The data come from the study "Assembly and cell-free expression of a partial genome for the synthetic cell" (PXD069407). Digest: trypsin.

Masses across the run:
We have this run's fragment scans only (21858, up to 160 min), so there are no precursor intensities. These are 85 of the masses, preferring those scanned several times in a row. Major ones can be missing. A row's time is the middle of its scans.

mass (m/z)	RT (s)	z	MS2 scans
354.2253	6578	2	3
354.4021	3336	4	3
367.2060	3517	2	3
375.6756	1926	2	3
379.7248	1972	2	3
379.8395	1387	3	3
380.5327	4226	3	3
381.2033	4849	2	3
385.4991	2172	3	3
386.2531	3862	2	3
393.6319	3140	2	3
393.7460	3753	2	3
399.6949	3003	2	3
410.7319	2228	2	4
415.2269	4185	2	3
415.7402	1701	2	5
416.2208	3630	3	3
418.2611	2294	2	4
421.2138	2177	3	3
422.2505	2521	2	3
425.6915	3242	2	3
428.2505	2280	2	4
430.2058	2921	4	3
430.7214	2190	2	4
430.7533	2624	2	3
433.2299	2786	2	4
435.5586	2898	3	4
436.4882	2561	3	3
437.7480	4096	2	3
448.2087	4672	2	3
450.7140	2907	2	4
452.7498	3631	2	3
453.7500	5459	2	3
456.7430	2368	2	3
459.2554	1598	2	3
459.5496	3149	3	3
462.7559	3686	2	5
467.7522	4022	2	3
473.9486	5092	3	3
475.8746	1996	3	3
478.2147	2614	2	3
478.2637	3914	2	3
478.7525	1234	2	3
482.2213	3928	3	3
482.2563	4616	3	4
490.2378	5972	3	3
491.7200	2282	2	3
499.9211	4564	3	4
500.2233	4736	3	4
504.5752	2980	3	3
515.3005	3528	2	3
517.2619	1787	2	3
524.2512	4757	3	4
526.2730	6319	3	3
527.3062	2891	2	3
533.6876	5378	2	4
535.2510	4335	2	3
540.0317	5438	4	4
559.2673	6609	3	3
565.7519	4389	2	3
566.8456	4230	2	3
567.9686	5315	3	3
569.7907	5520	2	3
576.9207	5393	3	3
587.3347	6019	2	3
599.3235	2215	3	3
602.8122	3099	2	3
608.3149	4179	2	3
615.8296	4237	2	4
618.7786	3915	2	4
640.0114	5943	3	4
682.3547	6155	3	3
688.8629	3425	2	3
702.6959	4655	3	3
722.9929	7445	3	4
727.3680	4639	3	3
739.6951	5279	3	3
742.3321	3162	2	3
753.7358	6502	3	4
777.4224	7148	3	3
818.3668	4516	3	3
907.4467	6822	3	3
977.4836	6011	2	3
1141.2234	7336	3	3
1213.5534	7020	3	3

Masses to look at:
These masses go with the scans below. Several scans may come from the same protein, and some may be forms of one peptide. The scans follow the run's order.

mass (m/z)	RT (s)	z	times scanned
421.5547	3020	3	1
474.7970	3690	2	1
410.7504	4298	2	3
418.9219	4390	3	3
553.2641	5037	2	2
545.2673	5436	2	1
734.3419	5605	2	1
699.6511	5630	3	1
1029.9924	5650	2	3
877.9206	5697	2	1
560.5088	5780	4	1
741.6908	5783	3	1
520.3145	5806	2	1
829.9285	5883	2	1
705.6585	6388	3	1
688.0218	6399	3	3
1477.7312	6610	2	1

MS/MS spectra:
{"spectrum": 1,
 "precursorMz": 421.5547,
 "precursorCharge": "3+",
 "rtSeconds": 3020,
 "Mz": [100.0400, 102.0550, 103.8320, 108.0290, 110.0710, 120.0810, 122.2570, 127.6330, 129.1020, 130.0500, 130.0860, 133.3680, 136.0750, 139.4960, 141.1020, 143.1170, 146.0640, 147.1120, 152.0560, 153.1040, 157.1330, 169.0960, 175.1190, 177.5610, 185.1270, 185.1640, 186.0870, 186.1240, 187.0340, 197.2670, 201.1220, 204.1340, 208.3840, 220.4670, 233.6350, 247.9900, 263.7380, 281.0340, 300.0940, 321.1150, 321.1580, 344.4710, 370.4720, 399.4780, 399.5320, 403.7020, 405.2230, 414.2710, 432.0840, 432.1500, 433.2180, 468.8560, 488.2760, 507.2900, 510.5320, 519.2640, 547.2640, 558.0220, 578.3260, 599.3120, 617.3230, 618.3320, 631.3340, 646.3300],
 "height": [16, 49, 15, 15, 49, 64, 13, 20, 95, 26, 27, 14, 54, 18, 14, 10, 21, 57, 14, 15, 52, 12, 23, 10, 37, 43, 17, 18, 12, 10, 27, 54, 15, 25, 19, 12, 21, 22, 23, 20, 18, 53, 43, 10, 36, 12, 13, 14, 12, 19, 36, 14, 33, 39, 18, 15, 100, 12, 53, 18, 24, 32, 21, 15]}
ID: REFNVEANVGK - 0.99
From: Elongation factor G (fusA, P0A6N0, Escherichia coli)
Peak annotations: b4 (547.2640), y1-H2O (129.1020), imm F (120.0810), y1 (147.1120), y2 (204.1340), imm E (102.0550), b3 (433.2180), y5 (488.2760), a5 (618.3320), y1-NH3 (130.0860), y6 (617.3230), y2-H2O (186.1240), y6-H2O (599.3120), a4 (519.2640), b5 (646.3300), a3 (405.2230)

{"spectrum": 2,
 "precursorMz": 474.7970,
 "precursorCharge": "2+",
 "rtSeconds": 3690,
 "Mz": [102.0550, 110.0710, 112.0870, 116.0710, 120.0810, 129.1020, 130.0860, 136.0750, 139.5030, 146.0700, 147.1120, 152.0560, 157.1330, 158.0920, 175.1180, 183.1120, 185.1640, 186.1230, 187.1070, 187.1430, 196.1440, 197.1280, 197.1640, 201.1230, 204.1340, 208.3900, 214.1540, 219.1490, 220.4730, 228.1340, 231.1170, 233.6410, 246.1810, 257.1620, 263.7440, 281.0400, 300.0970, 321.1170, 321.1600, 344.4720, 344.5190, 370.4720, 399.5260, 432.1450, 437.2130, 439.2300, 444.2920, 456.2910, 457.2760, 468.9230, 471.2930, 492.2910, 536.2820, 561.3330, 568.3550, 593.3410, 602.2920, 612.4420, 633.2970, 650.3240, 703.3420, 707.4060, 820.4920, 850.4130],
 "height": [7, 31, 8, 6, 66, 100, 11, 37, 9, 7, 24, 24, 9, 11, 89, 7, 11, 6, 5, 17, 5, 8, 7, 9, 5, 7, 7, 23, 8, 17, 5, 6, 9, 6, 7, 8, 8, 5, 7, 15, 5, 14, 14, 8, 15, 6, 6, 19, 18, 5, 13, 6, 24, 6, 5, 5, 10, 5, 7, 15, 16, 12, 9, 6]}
ID: KLAASIAFK - 0.75
From: Elongation factor G (fusA, P0A6N0, Escherichia coli), if the peptide is right
Peak annotations: y1-H2O (129.1020), imm F (120.0810), y1 (147.1120), b5 (471.2930), y7 (707.4060), y1-NH3 (130.0860), y8 (820.4920)

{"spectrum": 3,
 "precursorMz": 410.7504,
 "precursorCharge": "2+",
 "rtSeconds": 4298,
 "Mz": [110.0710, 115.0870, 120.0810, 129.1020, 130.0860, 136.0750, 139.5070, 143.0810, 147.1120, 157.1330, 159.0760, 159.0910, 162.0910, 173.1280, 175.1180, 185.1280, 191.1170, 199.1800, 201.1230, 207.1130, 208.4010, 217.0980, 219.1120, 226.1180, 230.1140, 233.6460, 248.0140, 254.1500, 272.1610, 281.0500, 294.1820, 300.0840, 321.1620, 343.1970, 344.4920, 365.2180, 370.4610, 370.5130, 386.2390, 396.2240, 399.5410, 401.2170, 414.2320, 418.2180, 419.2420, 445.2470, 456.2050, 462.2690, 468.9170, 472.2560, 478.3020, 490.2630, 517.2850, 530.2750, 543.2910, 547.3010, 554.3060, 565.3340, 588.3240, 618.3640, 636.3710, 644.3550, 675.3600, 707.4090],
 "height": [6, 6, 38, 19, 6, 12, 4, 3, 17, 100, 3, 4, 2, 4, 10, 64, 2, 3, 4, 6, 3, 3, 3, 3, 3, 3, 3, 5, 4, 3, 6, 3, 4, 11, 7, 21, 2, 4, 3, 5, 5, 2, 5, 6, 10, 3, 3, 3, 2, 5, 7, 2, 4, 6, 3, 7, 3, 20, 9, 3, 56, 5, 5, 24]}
ID: LAASIAFK - 0.99
From: Elongation factor G (fusA, P0A6N0, Escherichia coli)
Peak annotations: a2 (157.1330), b2 (185.1280), y6 (636.3710), imm F (120.0810), y7 (707.4090), y3 (365.2180), y5 (565.3340), y1-H2O (129.1020), y1 (147.1120), b4 (343.1970), y4 (478.3020), y2 (294.1820), internal-AA-CO (115.0870), y1-NH3 (130.0860), internal-ASI-H2O (254.1500), internal-SI (201.1230), internal-ASI (272.1610), internal-SI-CO (173.1280), internal-AF (219.1120), internal-AA (143.0810), internal-AAS (230.1140), internal-AS (159.0760), y6-H2O (618.3640), internal-AF-CO (191.1170)

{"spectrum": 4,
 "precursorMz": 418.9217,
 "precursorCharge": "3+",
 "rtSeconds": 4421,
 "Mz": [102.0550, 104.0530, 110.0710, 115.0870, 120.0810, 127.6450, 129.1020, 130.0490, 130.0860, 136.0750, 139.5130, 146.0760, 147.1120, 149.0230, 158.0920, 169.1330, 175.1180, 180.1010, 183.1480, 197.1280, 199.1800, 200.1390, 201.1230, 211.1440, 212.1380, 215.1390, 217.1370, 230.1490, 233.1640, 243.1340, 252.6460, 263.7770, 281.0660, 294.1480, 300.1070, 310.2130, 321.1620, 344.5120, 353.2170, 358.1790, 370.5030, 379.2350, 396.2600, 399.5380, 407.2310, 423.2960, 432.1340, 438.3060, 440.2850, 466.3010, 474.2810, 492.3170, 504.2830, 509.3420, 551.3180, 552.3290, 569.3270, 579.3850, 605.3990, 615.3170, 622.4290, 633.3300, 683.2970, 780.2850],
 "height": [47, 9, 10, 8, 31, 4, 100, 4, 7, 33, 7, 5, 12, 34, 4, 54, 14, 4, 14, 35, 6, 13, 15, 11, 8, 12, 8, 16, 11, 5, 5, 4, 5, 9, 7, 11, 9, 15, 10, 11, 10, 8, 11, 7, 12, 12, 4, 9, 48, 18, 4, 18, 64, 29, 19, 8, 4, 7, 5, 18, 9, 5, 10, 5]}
ID: AKPVLLEPIM(ox)K - 0.99
From: Elongation factor G (fusA, P0A6N0, Escherichia coli)
Peak annotations: y1-H2O (129.1020), y4 (504.2830), y4-CH4SO (440.2850), imm E (102.0550), b5 (509.3420), y5-H2O (615.3170), b5-NH3 (492.3170), y2-CH4SO (230.1490), b2 (200.1390), y3 (407.2310), internal-PVLL (423.2960), y1 (147.1120), internal-PVL (310.2130), b4 (396.2600), internal-PIM(ox) (358.1790), b6 (622.4290), internal-KPVL (438.3060), y2 (294.1480), imm M (104.0530), b4-NH3 (379.2350), y1-NH3 (130.0860), y5 (633.3300), b6-NH3 (605.3990), y4^2 (252.6460), y5-CH4SO (569.3270)

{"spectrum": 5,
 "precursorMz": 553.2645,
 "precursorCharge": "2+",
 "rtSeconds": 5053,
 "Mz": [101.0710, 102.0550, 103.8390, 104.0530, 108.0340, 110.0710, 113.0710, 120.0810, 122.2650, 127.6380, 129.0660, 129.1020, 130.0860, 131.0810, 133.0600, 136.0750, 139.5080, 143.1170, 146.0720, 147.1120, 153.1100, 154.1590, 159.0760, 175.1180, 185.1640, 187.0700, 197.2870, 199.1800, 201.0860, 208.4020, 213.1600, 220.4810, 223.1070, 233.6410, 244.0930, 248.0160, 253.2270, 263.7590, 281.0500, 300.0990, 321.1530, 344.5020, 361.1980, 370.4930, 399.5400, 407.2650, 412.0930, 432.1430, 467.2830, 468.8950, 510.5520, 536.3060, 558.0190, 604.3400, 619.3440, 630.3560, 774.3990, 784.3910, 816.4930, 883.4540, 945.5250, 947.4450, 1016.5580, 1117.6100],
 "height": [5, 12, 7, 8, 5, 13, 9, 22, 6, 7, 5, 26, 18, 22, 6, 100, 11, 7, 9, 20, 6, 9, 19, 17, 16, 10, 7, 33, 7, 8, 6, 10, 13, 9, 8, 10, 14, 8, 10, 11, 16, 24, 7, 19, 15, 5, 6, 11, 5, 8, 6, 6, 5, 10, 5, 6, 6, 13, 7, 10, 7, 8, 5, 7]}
ID: ASYTM(ox)EFLK - 0.99
From: Elongation factor G (fusA, P0A6N0, Escherichia coli)
Peak annotations: imm Y (136.0750), y1-H2O (129.1020), imm F (120.0810), a2 (131.0810), y1 (147.1120), b2 (159.0760), y1-NH3 (130.0860), y6 (784.3910), imm E (102.0550), y7-CH4SO (883.4540), imm M (104.0530), y7 (947.4450), y4 (536.3060), y5-CH4SO (619.3440), y3 (407.2650)

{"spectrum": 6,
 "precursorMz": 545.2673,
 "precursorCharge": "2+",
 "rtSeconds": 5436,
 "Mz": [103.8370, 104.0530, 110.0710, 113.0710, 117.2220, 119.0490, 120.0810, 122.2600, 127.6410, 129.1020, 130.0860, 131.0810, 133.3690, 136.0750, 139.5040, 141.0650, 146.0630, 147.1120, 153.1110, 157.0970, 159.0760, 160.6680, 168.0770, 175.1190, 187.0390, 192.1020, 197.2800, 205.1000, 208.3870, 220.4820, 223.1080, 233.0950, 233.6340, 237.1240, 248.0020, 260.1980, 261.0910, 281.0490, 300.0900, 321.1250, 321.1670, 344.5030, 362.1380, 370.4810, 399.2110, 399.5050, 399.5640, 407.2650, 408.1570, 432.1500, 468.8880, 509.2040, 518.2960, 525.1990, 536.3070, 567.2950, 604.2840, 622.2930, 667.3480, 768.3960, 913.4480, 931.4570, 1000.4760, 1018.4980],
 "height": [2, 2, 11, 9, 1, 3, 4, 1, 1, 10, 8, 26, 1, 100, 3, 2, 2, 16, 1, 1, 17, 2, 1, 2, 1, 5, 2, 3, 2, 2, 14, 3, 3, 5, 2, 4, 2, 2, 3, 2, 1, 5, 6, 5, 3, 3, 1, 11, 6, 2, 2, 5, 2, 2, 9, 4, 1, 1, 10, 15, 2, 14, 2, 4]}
Relative to scan 5, the neutral mass is about 15.99 Da lighter. Recurring here: scan 5's b2, y1, y3 and y4. Shifted by that mass: scan 5's y6 to 768.3960, y7 to 931.4570.
ID: ASYTMEFLK - 0.99
From: Elongation factor G (fusA, P0A6N0, Escherichia coli)
Peak annotations: imm Y (136.0750), a2 (131.0810), b2 (159.0760), y1 (147.1120), y6 (768.3960), y7 (931.4570), y3 (407.2650), y5 (667.3480), y1-H2O (129.1020), y4 (536.3070), y1-NH3 (130.0860), internal-TME (362.1380), internal-MEF (408.1570), internal-TMEF (509.2040), y8 (1018.4980), imm F (120.0810), y2 (260.1980), internal-TM-CO (205.1000), internal-TM (233.0950), y7-H2O (913.4480), internal-ME (261.0910), internal-YTME (525.1990), imm M (104.0530), b2-H2O (141.0650), y8-H2O (1000.4760), y4-H2O (518.2960)

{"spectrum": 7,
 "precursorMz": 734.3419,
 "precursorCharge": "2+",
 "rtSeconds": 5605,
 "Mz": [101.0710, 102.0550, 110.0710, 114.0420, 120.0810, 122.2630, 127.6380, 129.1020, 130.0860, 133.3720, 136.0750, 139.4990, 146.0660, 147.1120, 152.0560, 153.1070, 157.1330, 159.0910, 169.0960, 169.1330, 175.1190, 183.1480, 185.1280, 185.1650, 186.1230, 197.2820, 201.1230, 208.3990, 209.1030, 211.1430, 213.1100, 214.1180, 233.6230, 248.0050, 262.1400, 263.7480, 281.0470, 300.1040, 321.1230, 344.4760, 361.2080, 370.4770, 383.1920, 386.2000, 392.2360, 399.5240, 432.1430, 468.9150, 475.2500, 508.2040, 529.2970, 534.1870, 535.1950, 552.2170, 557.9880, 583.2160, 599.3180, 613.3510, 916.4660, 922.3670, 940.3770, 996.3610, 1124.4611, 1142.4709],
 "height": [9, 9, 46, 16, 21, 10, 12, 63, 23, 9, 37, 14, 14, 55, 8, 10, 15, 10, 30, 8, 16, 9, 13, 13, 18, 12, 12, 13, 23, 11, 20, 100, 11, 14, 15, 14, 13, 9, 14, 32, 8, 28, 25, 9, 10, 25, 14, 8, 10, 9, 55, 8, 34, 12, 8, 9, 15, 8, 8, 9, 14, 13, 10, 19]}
ID: GGVIPGEYIPAVDK with an iron(III) ion in place of three protons (+52.911 Da); the site is not settled - 0.40
From: Elongation factor G (fusA, P0A6N0, Escherichia coli), if the peptide is right
Peak annotations: b3 (214.1180), y1-H2O (129.1020), y5 (529.2970), y1 (147.1120), imm Y (136.0750), internal-PAVD (383.1920), y1-NH3 (130.0860), a3 (186.1230), y2 (262.1400), y3 (361.2080)

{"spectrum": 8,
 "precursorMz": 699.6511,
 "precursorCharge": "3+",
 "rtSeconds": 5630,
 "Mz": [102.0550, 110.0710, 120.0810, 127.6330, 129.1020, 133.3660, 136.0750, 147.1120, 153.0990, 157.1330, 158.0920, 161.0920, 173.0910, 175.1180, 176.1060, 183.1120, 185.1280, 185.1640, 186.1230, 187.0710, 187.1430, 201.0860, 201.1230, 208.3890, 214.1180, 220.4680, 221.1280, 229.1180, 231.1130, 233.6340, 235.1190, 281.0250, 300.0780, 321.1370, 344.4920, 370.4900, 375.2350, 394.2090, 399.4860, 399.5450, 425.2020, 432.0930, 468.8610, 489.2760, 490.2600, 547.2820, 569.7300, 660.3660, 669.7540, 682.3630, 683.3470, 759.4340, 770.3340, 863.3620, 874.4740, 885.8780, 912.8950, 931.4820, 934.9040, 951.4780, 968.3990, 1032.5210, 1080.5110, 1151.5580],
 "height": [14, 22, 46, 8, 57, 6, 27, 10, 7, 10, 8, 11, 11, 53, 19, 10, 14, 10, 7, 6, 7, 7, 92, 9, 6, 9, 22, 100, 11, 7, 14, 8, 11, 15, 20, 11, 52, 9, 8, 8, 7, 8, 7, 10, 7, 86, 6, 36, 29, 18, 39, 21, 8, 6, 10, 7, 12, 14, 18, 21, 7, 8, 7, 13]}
ID: VEVETPEENTGDVIGDLSR with a potassium ion in place of a proton (+37.956 Da) (unlocalised) - 0.90
From: Elongation factor G (fusA, P0A6N0, Escherichia coli)
Peak annotations: b2 (229.1180), a2 (201.1230), y5 (547.2820), y1 (175.1180), y3 (375.2350), y6 (660.3660), y7 (759.4340), y17^2 (934.9040), y9 (931.4820), imm E (102.0550), y14^2 (770.3340), y10 (1032.5210), y1-NH3 (158.0920), y4 (490.2600)

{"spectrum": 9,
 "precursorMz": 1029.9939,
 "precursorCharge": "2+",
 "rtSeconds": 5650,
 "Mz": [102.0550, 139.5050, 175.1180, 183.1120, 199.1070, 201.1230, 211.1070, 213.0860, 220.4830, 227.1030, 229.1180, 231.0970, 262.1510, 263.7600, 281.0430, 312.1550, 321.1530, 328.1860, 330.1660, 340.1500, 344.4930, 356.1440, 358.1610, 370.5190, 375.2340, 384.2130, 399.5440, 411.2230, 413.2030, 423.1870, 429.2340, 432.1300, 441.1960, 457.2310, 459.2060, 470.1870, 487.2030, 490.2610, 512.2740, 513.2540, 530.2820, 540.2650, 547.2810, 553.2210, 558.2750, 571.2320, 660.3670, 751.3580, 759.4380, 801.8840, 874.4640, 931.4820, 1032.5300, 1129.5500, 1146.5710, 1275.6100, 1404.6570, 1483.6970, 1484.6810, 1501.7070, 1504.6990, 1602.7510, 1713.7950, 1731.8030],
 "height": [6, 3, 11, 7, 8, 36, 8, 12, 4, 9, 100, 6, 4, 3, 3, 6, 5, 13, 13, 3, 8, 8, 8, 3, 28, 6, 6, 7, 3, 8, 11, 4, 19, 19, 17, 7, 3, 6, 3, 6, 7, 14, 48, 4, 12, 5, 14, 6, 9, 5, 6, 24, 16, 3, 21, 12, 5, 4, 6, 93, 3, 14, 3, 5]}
Compared with scan 8, the neutral mass is about 37.96 Da lighter. The peaks in common include that scan's y1, y3, y4, y5, y6, y7, y9 and y10. Shifted by that mass, divided by the ion's charge: scan 8's y14^2 to 751.3580.
ID: VEVETPEENTGDVIGDLSR - 0.99
From: Elongation factor G (fusA, P0A6N0, Escherichia coli)
Peak annotations: b2 (229.1180), y14 (1501.7070), y5 (547.2810), a2 (201.1230), y3 (375.2340), y9 (931.4820), y11 (1146.5710), b4 (457.2310), internal-EVET (459.2060), y10 (1032.5300), y6 (660.3670), b5-H2O (540.2650), y15 (1602.7510), internal-VET (330.1660), b3 (328.1860), y12 (1275.6100), internal-ET-H2O (213.0860), b5 (558.2750), a4 (429.2340), y1 (175.1180), internal-PE (227.1030), y7 (759.4380), internal-EVE (358.1610), internal-TP (199.1070), internal-PEE (356.1440), b2-H2O (211.1070), internal-PEEN (470.1870), a5 (530.2820), internal-ET (231.0970), y14-NH3 (1484.6810), internal-VET-H2O (312.1550), y4 (490.2610), y8 (874.4640), y14^2 (751.3580), imm E (102.0550), y16 (1731.8030), y15^2 (801.8840), y13 (1404.6570), internal-PEENT (571.2320), y14-H2O (1483.6970), y2 (262.1510), internal-EVE-H2O (340.1500), y16-H2O (1713.7950), y11-NH3 (1129.5500)

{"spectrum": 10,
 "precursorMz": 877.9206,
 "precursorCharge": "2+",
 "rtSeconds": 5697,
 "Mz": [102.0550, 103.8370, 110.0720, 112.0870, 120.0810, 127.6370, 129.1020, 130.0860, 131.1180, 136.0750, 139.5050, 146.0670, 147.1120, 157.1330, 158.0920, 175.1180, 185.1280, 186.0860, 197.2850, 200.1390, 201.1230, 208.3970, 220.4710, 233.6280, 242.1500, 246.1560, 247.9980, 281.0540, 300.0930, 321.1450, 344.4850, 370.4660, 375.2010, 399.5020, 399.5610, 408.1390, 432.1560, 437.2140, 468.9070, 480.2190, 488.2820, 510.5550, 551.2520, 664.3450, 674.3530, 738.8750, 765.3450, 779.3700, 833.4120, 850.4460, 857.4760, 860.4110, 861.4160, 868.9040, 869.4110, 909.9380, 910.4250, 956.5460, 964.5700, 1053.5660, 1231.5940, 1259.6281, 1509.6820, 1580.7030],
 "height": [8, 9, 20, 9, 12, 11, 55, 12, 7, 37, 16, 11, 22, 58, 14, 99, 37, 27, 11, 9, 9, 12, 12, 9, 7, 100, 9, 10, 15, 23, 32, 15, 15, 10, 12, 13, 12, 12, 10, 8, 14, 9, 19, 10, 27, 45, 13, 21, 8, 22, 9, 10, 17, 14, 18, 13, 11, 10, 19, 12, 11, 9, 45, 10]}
ID: no confident match

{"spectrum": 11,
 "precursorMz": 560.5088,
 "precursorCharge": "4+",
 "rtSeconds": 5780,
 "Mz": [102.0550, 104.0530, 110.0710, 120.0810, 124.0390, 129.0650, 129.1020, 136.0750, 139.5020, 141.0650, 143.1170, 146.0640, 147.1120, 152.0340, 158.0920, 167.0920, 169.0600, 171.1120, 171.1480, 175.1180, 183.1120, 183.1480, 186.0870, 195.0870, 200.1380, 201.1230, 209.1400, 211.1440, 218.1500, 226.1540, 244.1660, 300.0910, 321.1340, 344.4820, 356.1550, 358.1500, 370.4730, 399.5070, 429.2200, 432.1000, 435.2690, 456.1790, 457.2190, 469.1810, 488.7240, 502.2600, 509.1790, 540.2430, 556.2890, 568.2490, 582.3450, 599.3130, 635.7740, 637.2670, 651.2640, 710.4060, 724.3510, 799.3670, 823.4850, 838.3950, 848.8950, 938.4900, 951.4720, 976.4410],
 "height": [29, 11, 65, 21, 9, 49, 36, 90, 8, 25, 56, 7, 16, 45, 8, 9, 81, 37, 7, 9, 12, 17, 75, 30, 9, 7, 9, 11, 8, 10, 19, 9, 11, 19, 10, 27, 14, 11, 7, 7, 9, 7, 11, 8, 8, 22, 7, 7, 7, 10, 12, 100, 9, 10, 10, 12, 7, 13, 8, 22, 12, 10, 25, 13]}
ID: GQYGHVVIDMYPLEPGSNPK + a calcium ion in place of two protons (+37.947 Da) (site open) - 0.40
From: Elongation factor G (fusA, P0A6N0, Escherichia coli), if the peptide is right
Peak annotations: y6 (599.3130), imm Y (136.0750), b2-NH3 (169.0600), b2 (186.0870), imm H (110.0710), y1-H2O (129.1020), internal-GH (195.0870), imm E (102.0550), internal-YGH (358.1500), y5 (502.2600), y2 (244.1660), internal-PL-CO (183.1480), y1 (147.1120), y14^2 (799.3670), y15^2 (848.8950), imm M (104.0530), internal-YGHV (457.2190), internal-PL (211.1440), y9 (938.4900), b11^2 (651.2640), internal-PGSN (356.1550), y2-H2O (226.1540), internal-GH-CO (167.0920), a2 (158.0920)

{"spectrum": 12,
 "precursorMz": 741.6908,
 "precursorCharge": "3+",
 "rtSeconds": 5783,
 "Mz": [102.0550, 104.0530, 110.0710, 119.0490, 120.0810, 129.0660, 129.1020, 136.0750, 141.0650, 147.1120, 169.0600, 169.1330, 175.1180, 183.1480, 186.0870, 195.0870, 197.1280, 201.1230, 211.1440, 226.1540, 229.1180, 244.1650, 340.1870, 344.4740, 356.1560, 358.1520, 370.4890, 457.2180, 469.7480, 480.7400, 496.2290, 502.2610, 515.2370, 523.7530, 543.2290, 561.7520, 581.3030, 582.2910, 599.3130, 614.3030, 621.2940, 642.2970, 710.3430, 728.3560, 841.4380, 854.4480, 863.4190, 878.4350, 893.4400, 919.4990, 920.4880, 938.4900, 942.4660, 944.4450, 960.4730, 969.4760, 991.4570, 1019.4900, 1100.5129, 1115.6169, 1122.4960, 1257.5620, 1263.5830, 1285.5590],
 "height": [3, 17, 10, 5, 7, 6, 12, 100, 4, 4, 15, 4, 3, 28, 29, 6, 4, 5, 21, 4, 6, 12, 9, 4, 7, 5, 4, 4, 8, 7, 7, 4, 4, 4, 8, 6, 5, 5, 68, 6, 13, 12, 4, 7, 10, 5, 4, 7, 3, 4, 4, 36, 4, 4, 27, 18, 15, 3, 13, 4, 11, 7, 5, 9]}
ID: none found

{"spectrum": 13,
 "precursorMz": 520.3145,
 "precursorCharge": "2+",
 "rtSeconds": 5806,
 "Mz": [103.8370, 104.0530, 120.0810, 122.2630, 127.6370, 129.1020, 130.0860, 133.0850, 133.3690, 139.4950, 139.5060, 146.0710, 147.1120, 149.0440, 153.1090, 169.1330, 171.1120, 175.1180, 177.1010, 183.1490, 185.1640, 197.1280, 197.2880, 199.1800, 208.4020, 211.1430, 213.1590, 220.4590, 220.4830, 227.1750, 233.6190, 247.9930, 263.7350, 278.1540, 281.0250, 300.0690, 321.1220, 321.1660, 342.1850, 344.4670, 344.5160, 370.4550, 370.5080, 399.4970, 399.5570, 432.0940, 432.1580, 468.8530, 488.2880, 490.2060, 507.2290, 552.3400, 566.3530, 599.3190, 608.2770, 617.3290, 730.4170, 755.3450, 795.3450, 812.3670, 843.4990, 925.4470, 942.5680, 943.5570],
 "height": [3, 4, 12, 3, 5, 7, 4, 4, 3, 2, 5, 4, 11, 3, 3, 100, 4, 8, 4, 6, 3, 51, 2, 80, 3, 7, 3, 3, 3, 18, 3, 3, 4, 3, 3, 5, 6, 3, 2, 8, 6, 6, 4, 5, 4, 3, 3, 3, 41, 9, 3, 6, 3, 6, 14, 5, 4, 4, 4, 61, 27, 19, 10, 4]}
ID: PVLLEPIMK - 0.99
From: Elongation factor G (fusA, P0A6N0, Escherichia coli)
Peak annotations: a2 (169.1330), internal-LL-CO (199.1800), b2 (197.1280), y4 (488.2880), y7 (843.4990), internal-LL (227.1750), y1 (147.1120), y8 (942.5680), y1-H2O (129.1020), internal-PI (211.1430), y5-H2O (599.3190), internal-PI-CO (183.1490), b5 (552.3400), y5 (617.3290), y1-NH3 (130.0860), imm M (104.0530), y6 (730.4170), y2 (278.1540), internal-VL-CO (185.1640), internal-VL (213.1590), internal-PIM (342.1850)

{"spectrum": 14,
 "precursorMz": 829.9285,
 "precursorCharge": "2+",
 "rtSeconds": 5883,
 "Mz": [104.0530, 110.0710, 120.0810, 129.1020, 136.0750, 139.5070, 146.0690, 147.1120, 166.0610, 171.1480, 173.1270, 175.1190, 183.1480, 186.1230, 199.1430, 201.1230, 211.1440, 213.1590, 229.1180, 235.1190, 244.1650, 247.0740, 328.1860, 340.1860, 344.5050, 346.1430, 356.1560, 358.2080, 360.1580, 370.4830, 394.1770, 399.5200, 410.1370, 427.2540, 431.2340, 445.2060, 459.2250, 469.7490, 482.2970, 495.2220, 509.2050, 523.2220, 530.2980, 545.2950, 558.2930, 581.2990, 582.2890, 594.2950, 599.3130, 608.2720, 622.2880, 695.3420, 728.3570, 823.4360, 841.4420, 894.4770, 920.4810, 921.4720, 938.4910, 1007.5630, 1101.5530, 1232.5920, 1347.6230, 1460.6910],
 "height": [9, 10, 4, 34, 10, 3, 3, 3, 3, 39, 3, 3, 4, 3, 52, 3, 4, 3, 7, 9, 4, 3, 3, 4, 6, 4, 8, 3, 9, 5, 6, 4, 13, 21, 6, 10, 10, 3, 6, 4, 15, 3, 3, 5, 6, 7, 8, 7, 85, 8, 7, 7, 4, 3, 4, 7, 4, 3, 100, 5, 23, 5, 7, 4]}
ID: VVIDMYPLEPGSNPK - 0.99
From: Elongation factor G (fusA, P0A6N0, Escherichia coli)
Peak annotations: y9 (938.4910), y6 (599.3130), b2 (199.1430), a2 (171.1480), y1-H2O (129.1020), y10 (1101.5530), b4 (427.2540), internal-DMY (410.1370), imm Y (136.0750), internal-VIDM (459.2250), internal-IDM (360.1580), imm M (104.0530), y6-NH3 (582.2890), internal-PGSN (356.1560), internal-ID (229.1180), y12 (1347.6230), y6-H2O (581.2990), b5 (558.2930), y11 (1232.5920), y7 (728.3570), internal-PL-CO (183.1480), internal-PLE (340.1860), y8 (841.4420), internal-PL (211.1440), y13 (1460.6910), y9-H2O (920.4810), y2 (244.1650), internal-VID (328.1860), y3 (358.2080), y9-NH3 (921.4720), internal-ID-CO (201.1230), internal-VI (213.1590), internal-IDMY (523.2220), y1 (147.1120), y9^2 (469.7490), y8-H2O (823.4360), a5 (530.2980), internal-DM (247.0740)

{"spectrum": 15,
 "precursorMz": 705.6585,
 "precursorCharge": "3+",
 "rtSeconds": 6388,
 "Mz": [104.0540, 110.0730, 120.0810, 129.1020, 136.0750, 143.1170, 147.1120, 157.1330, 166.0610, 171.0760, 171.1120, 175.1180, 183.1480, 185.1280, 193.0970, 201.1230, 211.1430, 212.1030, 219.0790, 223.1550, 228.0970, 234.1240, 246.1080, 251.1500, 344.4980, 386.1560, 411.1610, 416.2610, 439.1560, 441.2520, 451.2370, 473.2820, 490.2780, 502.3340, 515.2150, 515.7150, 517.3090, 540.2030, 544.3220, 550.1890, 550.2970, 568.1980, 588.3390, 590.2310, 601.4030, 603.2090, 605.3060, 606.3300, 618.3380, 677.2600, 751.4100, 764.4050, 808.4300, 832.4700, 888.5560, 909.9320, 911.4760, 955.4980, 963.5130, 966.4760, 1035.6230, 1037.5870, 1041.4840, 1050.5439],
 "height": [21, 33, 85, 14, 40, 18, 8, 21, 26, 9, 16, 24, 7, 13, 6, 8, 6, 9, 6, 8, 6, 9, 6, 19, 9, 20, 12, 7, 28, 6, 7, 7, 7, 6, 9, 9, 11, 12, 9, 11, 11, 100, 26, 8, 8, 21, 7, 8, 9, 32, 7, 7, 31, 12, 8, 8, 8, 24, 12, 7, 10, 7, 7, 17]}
ID: IHAEVPLSEMFGYATQLR plus an iron(III) ion in place of three protons (+52.911 Da), site not determined - 0.90
From: Elongation factor G (fusA, P0A6N0, Escherichia coli)
Peak annotations: imm F (120.0810), imm Y (136.0750), imm H (110.0730), y7 (808.4300), y1 (175.1180), y8 (955.4980), imm M (104.0540), b5 (603.2090), b2 (251.1500), y4 (517.3090), b9^2 isotope (515.7150), b9^2 (515.2150), a2 (223.1550), y3 (416.2610), y6 (751.4100)

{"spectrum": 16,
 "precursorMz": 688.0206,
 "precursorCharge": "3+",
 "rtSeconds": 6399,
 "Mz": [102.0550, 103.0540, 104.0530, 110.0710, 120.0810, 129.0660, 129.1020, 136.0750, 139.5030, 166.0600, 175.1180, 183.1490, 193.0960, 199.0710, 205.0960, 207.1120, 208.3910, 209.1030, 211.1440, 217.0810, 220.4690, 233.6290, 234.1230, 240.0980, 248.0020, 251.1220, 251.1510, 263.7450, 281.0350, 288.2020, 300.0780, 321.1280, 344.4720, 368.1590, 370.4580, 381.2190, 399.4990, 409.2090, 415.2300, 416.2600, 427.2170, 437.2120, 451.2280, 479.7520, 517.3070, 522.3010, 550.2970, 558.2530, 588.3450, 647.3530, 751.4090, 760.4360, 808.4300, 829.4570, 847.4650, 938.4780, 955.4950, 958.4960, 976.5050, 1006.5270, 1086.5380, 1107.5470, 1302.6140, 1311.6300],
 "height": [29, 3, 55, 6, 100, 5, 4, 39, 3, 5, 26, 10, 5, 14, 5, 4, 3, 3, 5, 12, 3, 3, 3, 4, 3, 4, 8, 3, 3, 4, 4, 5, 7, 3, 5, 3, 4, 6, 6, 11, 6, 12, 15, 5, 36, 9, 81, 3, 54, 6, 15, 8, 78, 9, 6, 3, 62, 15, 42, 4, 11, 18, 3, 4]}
Compared with scan 15, the neutral mass is about 52.91 Da lighter. The peaks in common include that scan's b2, y1, y3, y4, y6, y7 and y8. Moved by the same mass: scan 15's b5 to 550.2970.
ID: IHAEVPLSEMFGYATQLR - 0.99
From: Elongation factor G (fusA, P0A6N0, Escherichia coli)
Peak annotations: imm F (120.0810), b5 (550.2970), y7 (808.4300), y8 (955.4950), imm M (104.0530), y5 (588.3450), b9 (976.5050), imm Y (136.0750), y4 (517.3070), imm E (102.0550), y1 (175.1180), b10 (1107.5470), b4 (451.2280), b9-H2O (958.4960), y6 (751.4090), internal-SE-H2O (199.0710), internal-SE (217.0810), internal-HAEV (437.2120), y3 (416.2600), y9 (1086.5380), internal-PL-CO (183.1490), b8-H2O (829.4570), a5 (522.3010), b2 (251.1510), b7 (760.4360), b8 (847.4650), imm H (110.0710), b6 (647.3530), internal-PLSE (427.2170), b8-H2O^2 (415.2300), b9-H2O^2 (479.7520), internal-FG (205.0960), internal-PL (211.1440), y2 (288.2020), b12 (1311.6300), internal-HA (209.1030), y11 (1302.6140), internal-FGY (368.1590), y8-NH3 (938.4780)

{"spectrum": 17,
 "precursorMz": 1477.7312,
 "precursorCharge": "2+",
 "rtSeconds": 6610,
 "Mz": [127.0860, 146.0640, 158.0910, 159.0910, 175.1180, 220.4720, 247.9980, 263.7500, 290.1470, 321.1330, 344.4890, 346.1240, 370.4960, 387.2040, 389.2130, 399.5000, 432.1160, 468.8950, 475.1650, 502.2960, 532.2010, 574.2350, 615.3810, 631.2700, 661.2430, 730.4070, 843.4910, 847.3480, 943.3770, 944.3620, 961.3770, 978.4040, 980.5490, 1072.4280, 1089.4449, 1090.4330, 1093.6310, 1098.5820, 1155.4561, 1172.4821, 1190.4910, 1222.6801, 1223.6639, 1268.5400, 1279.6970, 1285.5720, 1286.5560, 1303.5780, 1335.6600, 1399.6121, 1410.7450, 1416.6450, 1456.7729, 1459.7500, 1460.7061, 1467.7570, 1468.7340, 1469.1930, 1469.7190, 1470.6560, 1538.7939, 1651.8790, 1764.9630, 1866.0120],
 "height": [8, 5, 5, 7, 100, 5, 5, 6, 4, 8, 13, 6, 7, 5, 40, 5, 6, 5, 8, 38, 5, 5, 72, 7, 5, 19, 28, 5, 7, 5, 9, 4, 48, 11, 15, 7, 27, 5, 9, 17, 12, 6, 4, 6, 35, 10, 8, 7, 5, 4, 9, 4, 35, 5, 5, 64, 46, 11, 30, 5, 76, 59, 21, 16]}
ID: VWTDEESNQTIIAGMGELHLDIIVDR - 0.99
From: Elongation factor G (fusA, P0A6N0, Escherichia coli)
Peak annotations: y1 (175.1180), y14 (1538.7939), y5 (615.3810), y13 (1467.7570), y15 (1651.8790), y8 (980.5490), precursor-H2O^2 (1468.7340), y3 (389.2130), y4 (502.2960), y11 (1279.6970), y7 (843.4910), y9 (1093.6310), y16 (1764.9630), y6 (730.4070), b10-H2O (1172.4821), y17 (1866.0120), b9 (1089.4449), b10 (1190.4910), b9-NH3 (1072.4280), b11-H2O (1285.5720), y12 (1410.7450), b11-NH3 (1286.5560), internal-TDEE (475.1650), b11 (1303.5780), b5 (631.2700), b8-H2O (943.3770), imm W (159.0910), y10 (1222.6801), internal-TDE (346.1240), internal-WTDE (532.2010), b3 (387.2040), b7 (847.3480), y1-NH3 (158.0910), b8-NH3 (944.3620), y2 (290.1470)

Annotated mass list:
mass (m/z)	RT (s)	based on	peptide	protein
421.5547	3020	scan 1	REFNVEANVGK	fusA
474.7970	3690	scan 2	KLAASIAFK (uncertain)	fusA, if the peptide is right
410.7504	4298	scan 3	LAASIAFK	fusA
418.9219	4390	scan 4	AKPVLLEPIM(ox)K	fusA
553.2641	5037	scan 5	ASYTM(ox)EFLK	fusA
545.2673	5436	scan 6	ASYTMEFLK	fusA
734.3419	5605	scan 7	GGVIPGEYIPAVDK + an iron(III) ion in place of three protons (+52.911 Da) (site open) (only a guess)	fusA, if the peptide is right
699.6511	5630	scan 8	VEVETPEENTGDVIGDLSR, carrying a potassium ion in place of a proton (+37.956 Da) at an undetermined site	fusA
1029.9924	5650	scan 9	VEVETPEENTGDVIGDLSR	fusA
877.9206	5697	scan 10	unlabelled	-
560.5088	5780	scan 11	GQYGHVVIDMYPLEPGSNPK, carrying a calcium ion in place of two protons (+37.947 Da) at an undetermined site (only a guess)	fusA, if the peptide is right
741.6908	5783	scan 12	unlabelled	-
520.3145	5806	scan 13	PVLLEPIMK	fusA
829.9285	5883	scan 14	VVIDMYPLEPGSNPK	fusA
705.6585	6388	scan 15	IHAEVPLSEMFGYATQLR and an iron(III) ion in place of three protons (+52.911 Da), position not fixed by the fragments	fusA
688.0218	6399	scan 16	IHAEVPLSEMFGYATQLR	fusA
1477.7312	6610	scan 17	VWTDEESNQTIIAGMGELHLDIIVDR	fusA

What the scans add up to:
- Scans 1, 3, 4, 5, 6, 8, 9, 13, 14, 15, 16 and 17: 9 peptides of Elongation factor G (fusA, P0A6N0, Escherichia coli). These scans cover residues 447-472, 475-485, 518-532, 595-602, 608-637, 654-671 and 678-686 of its 704 residues. Scans 2, 7 and 11 may belong here too.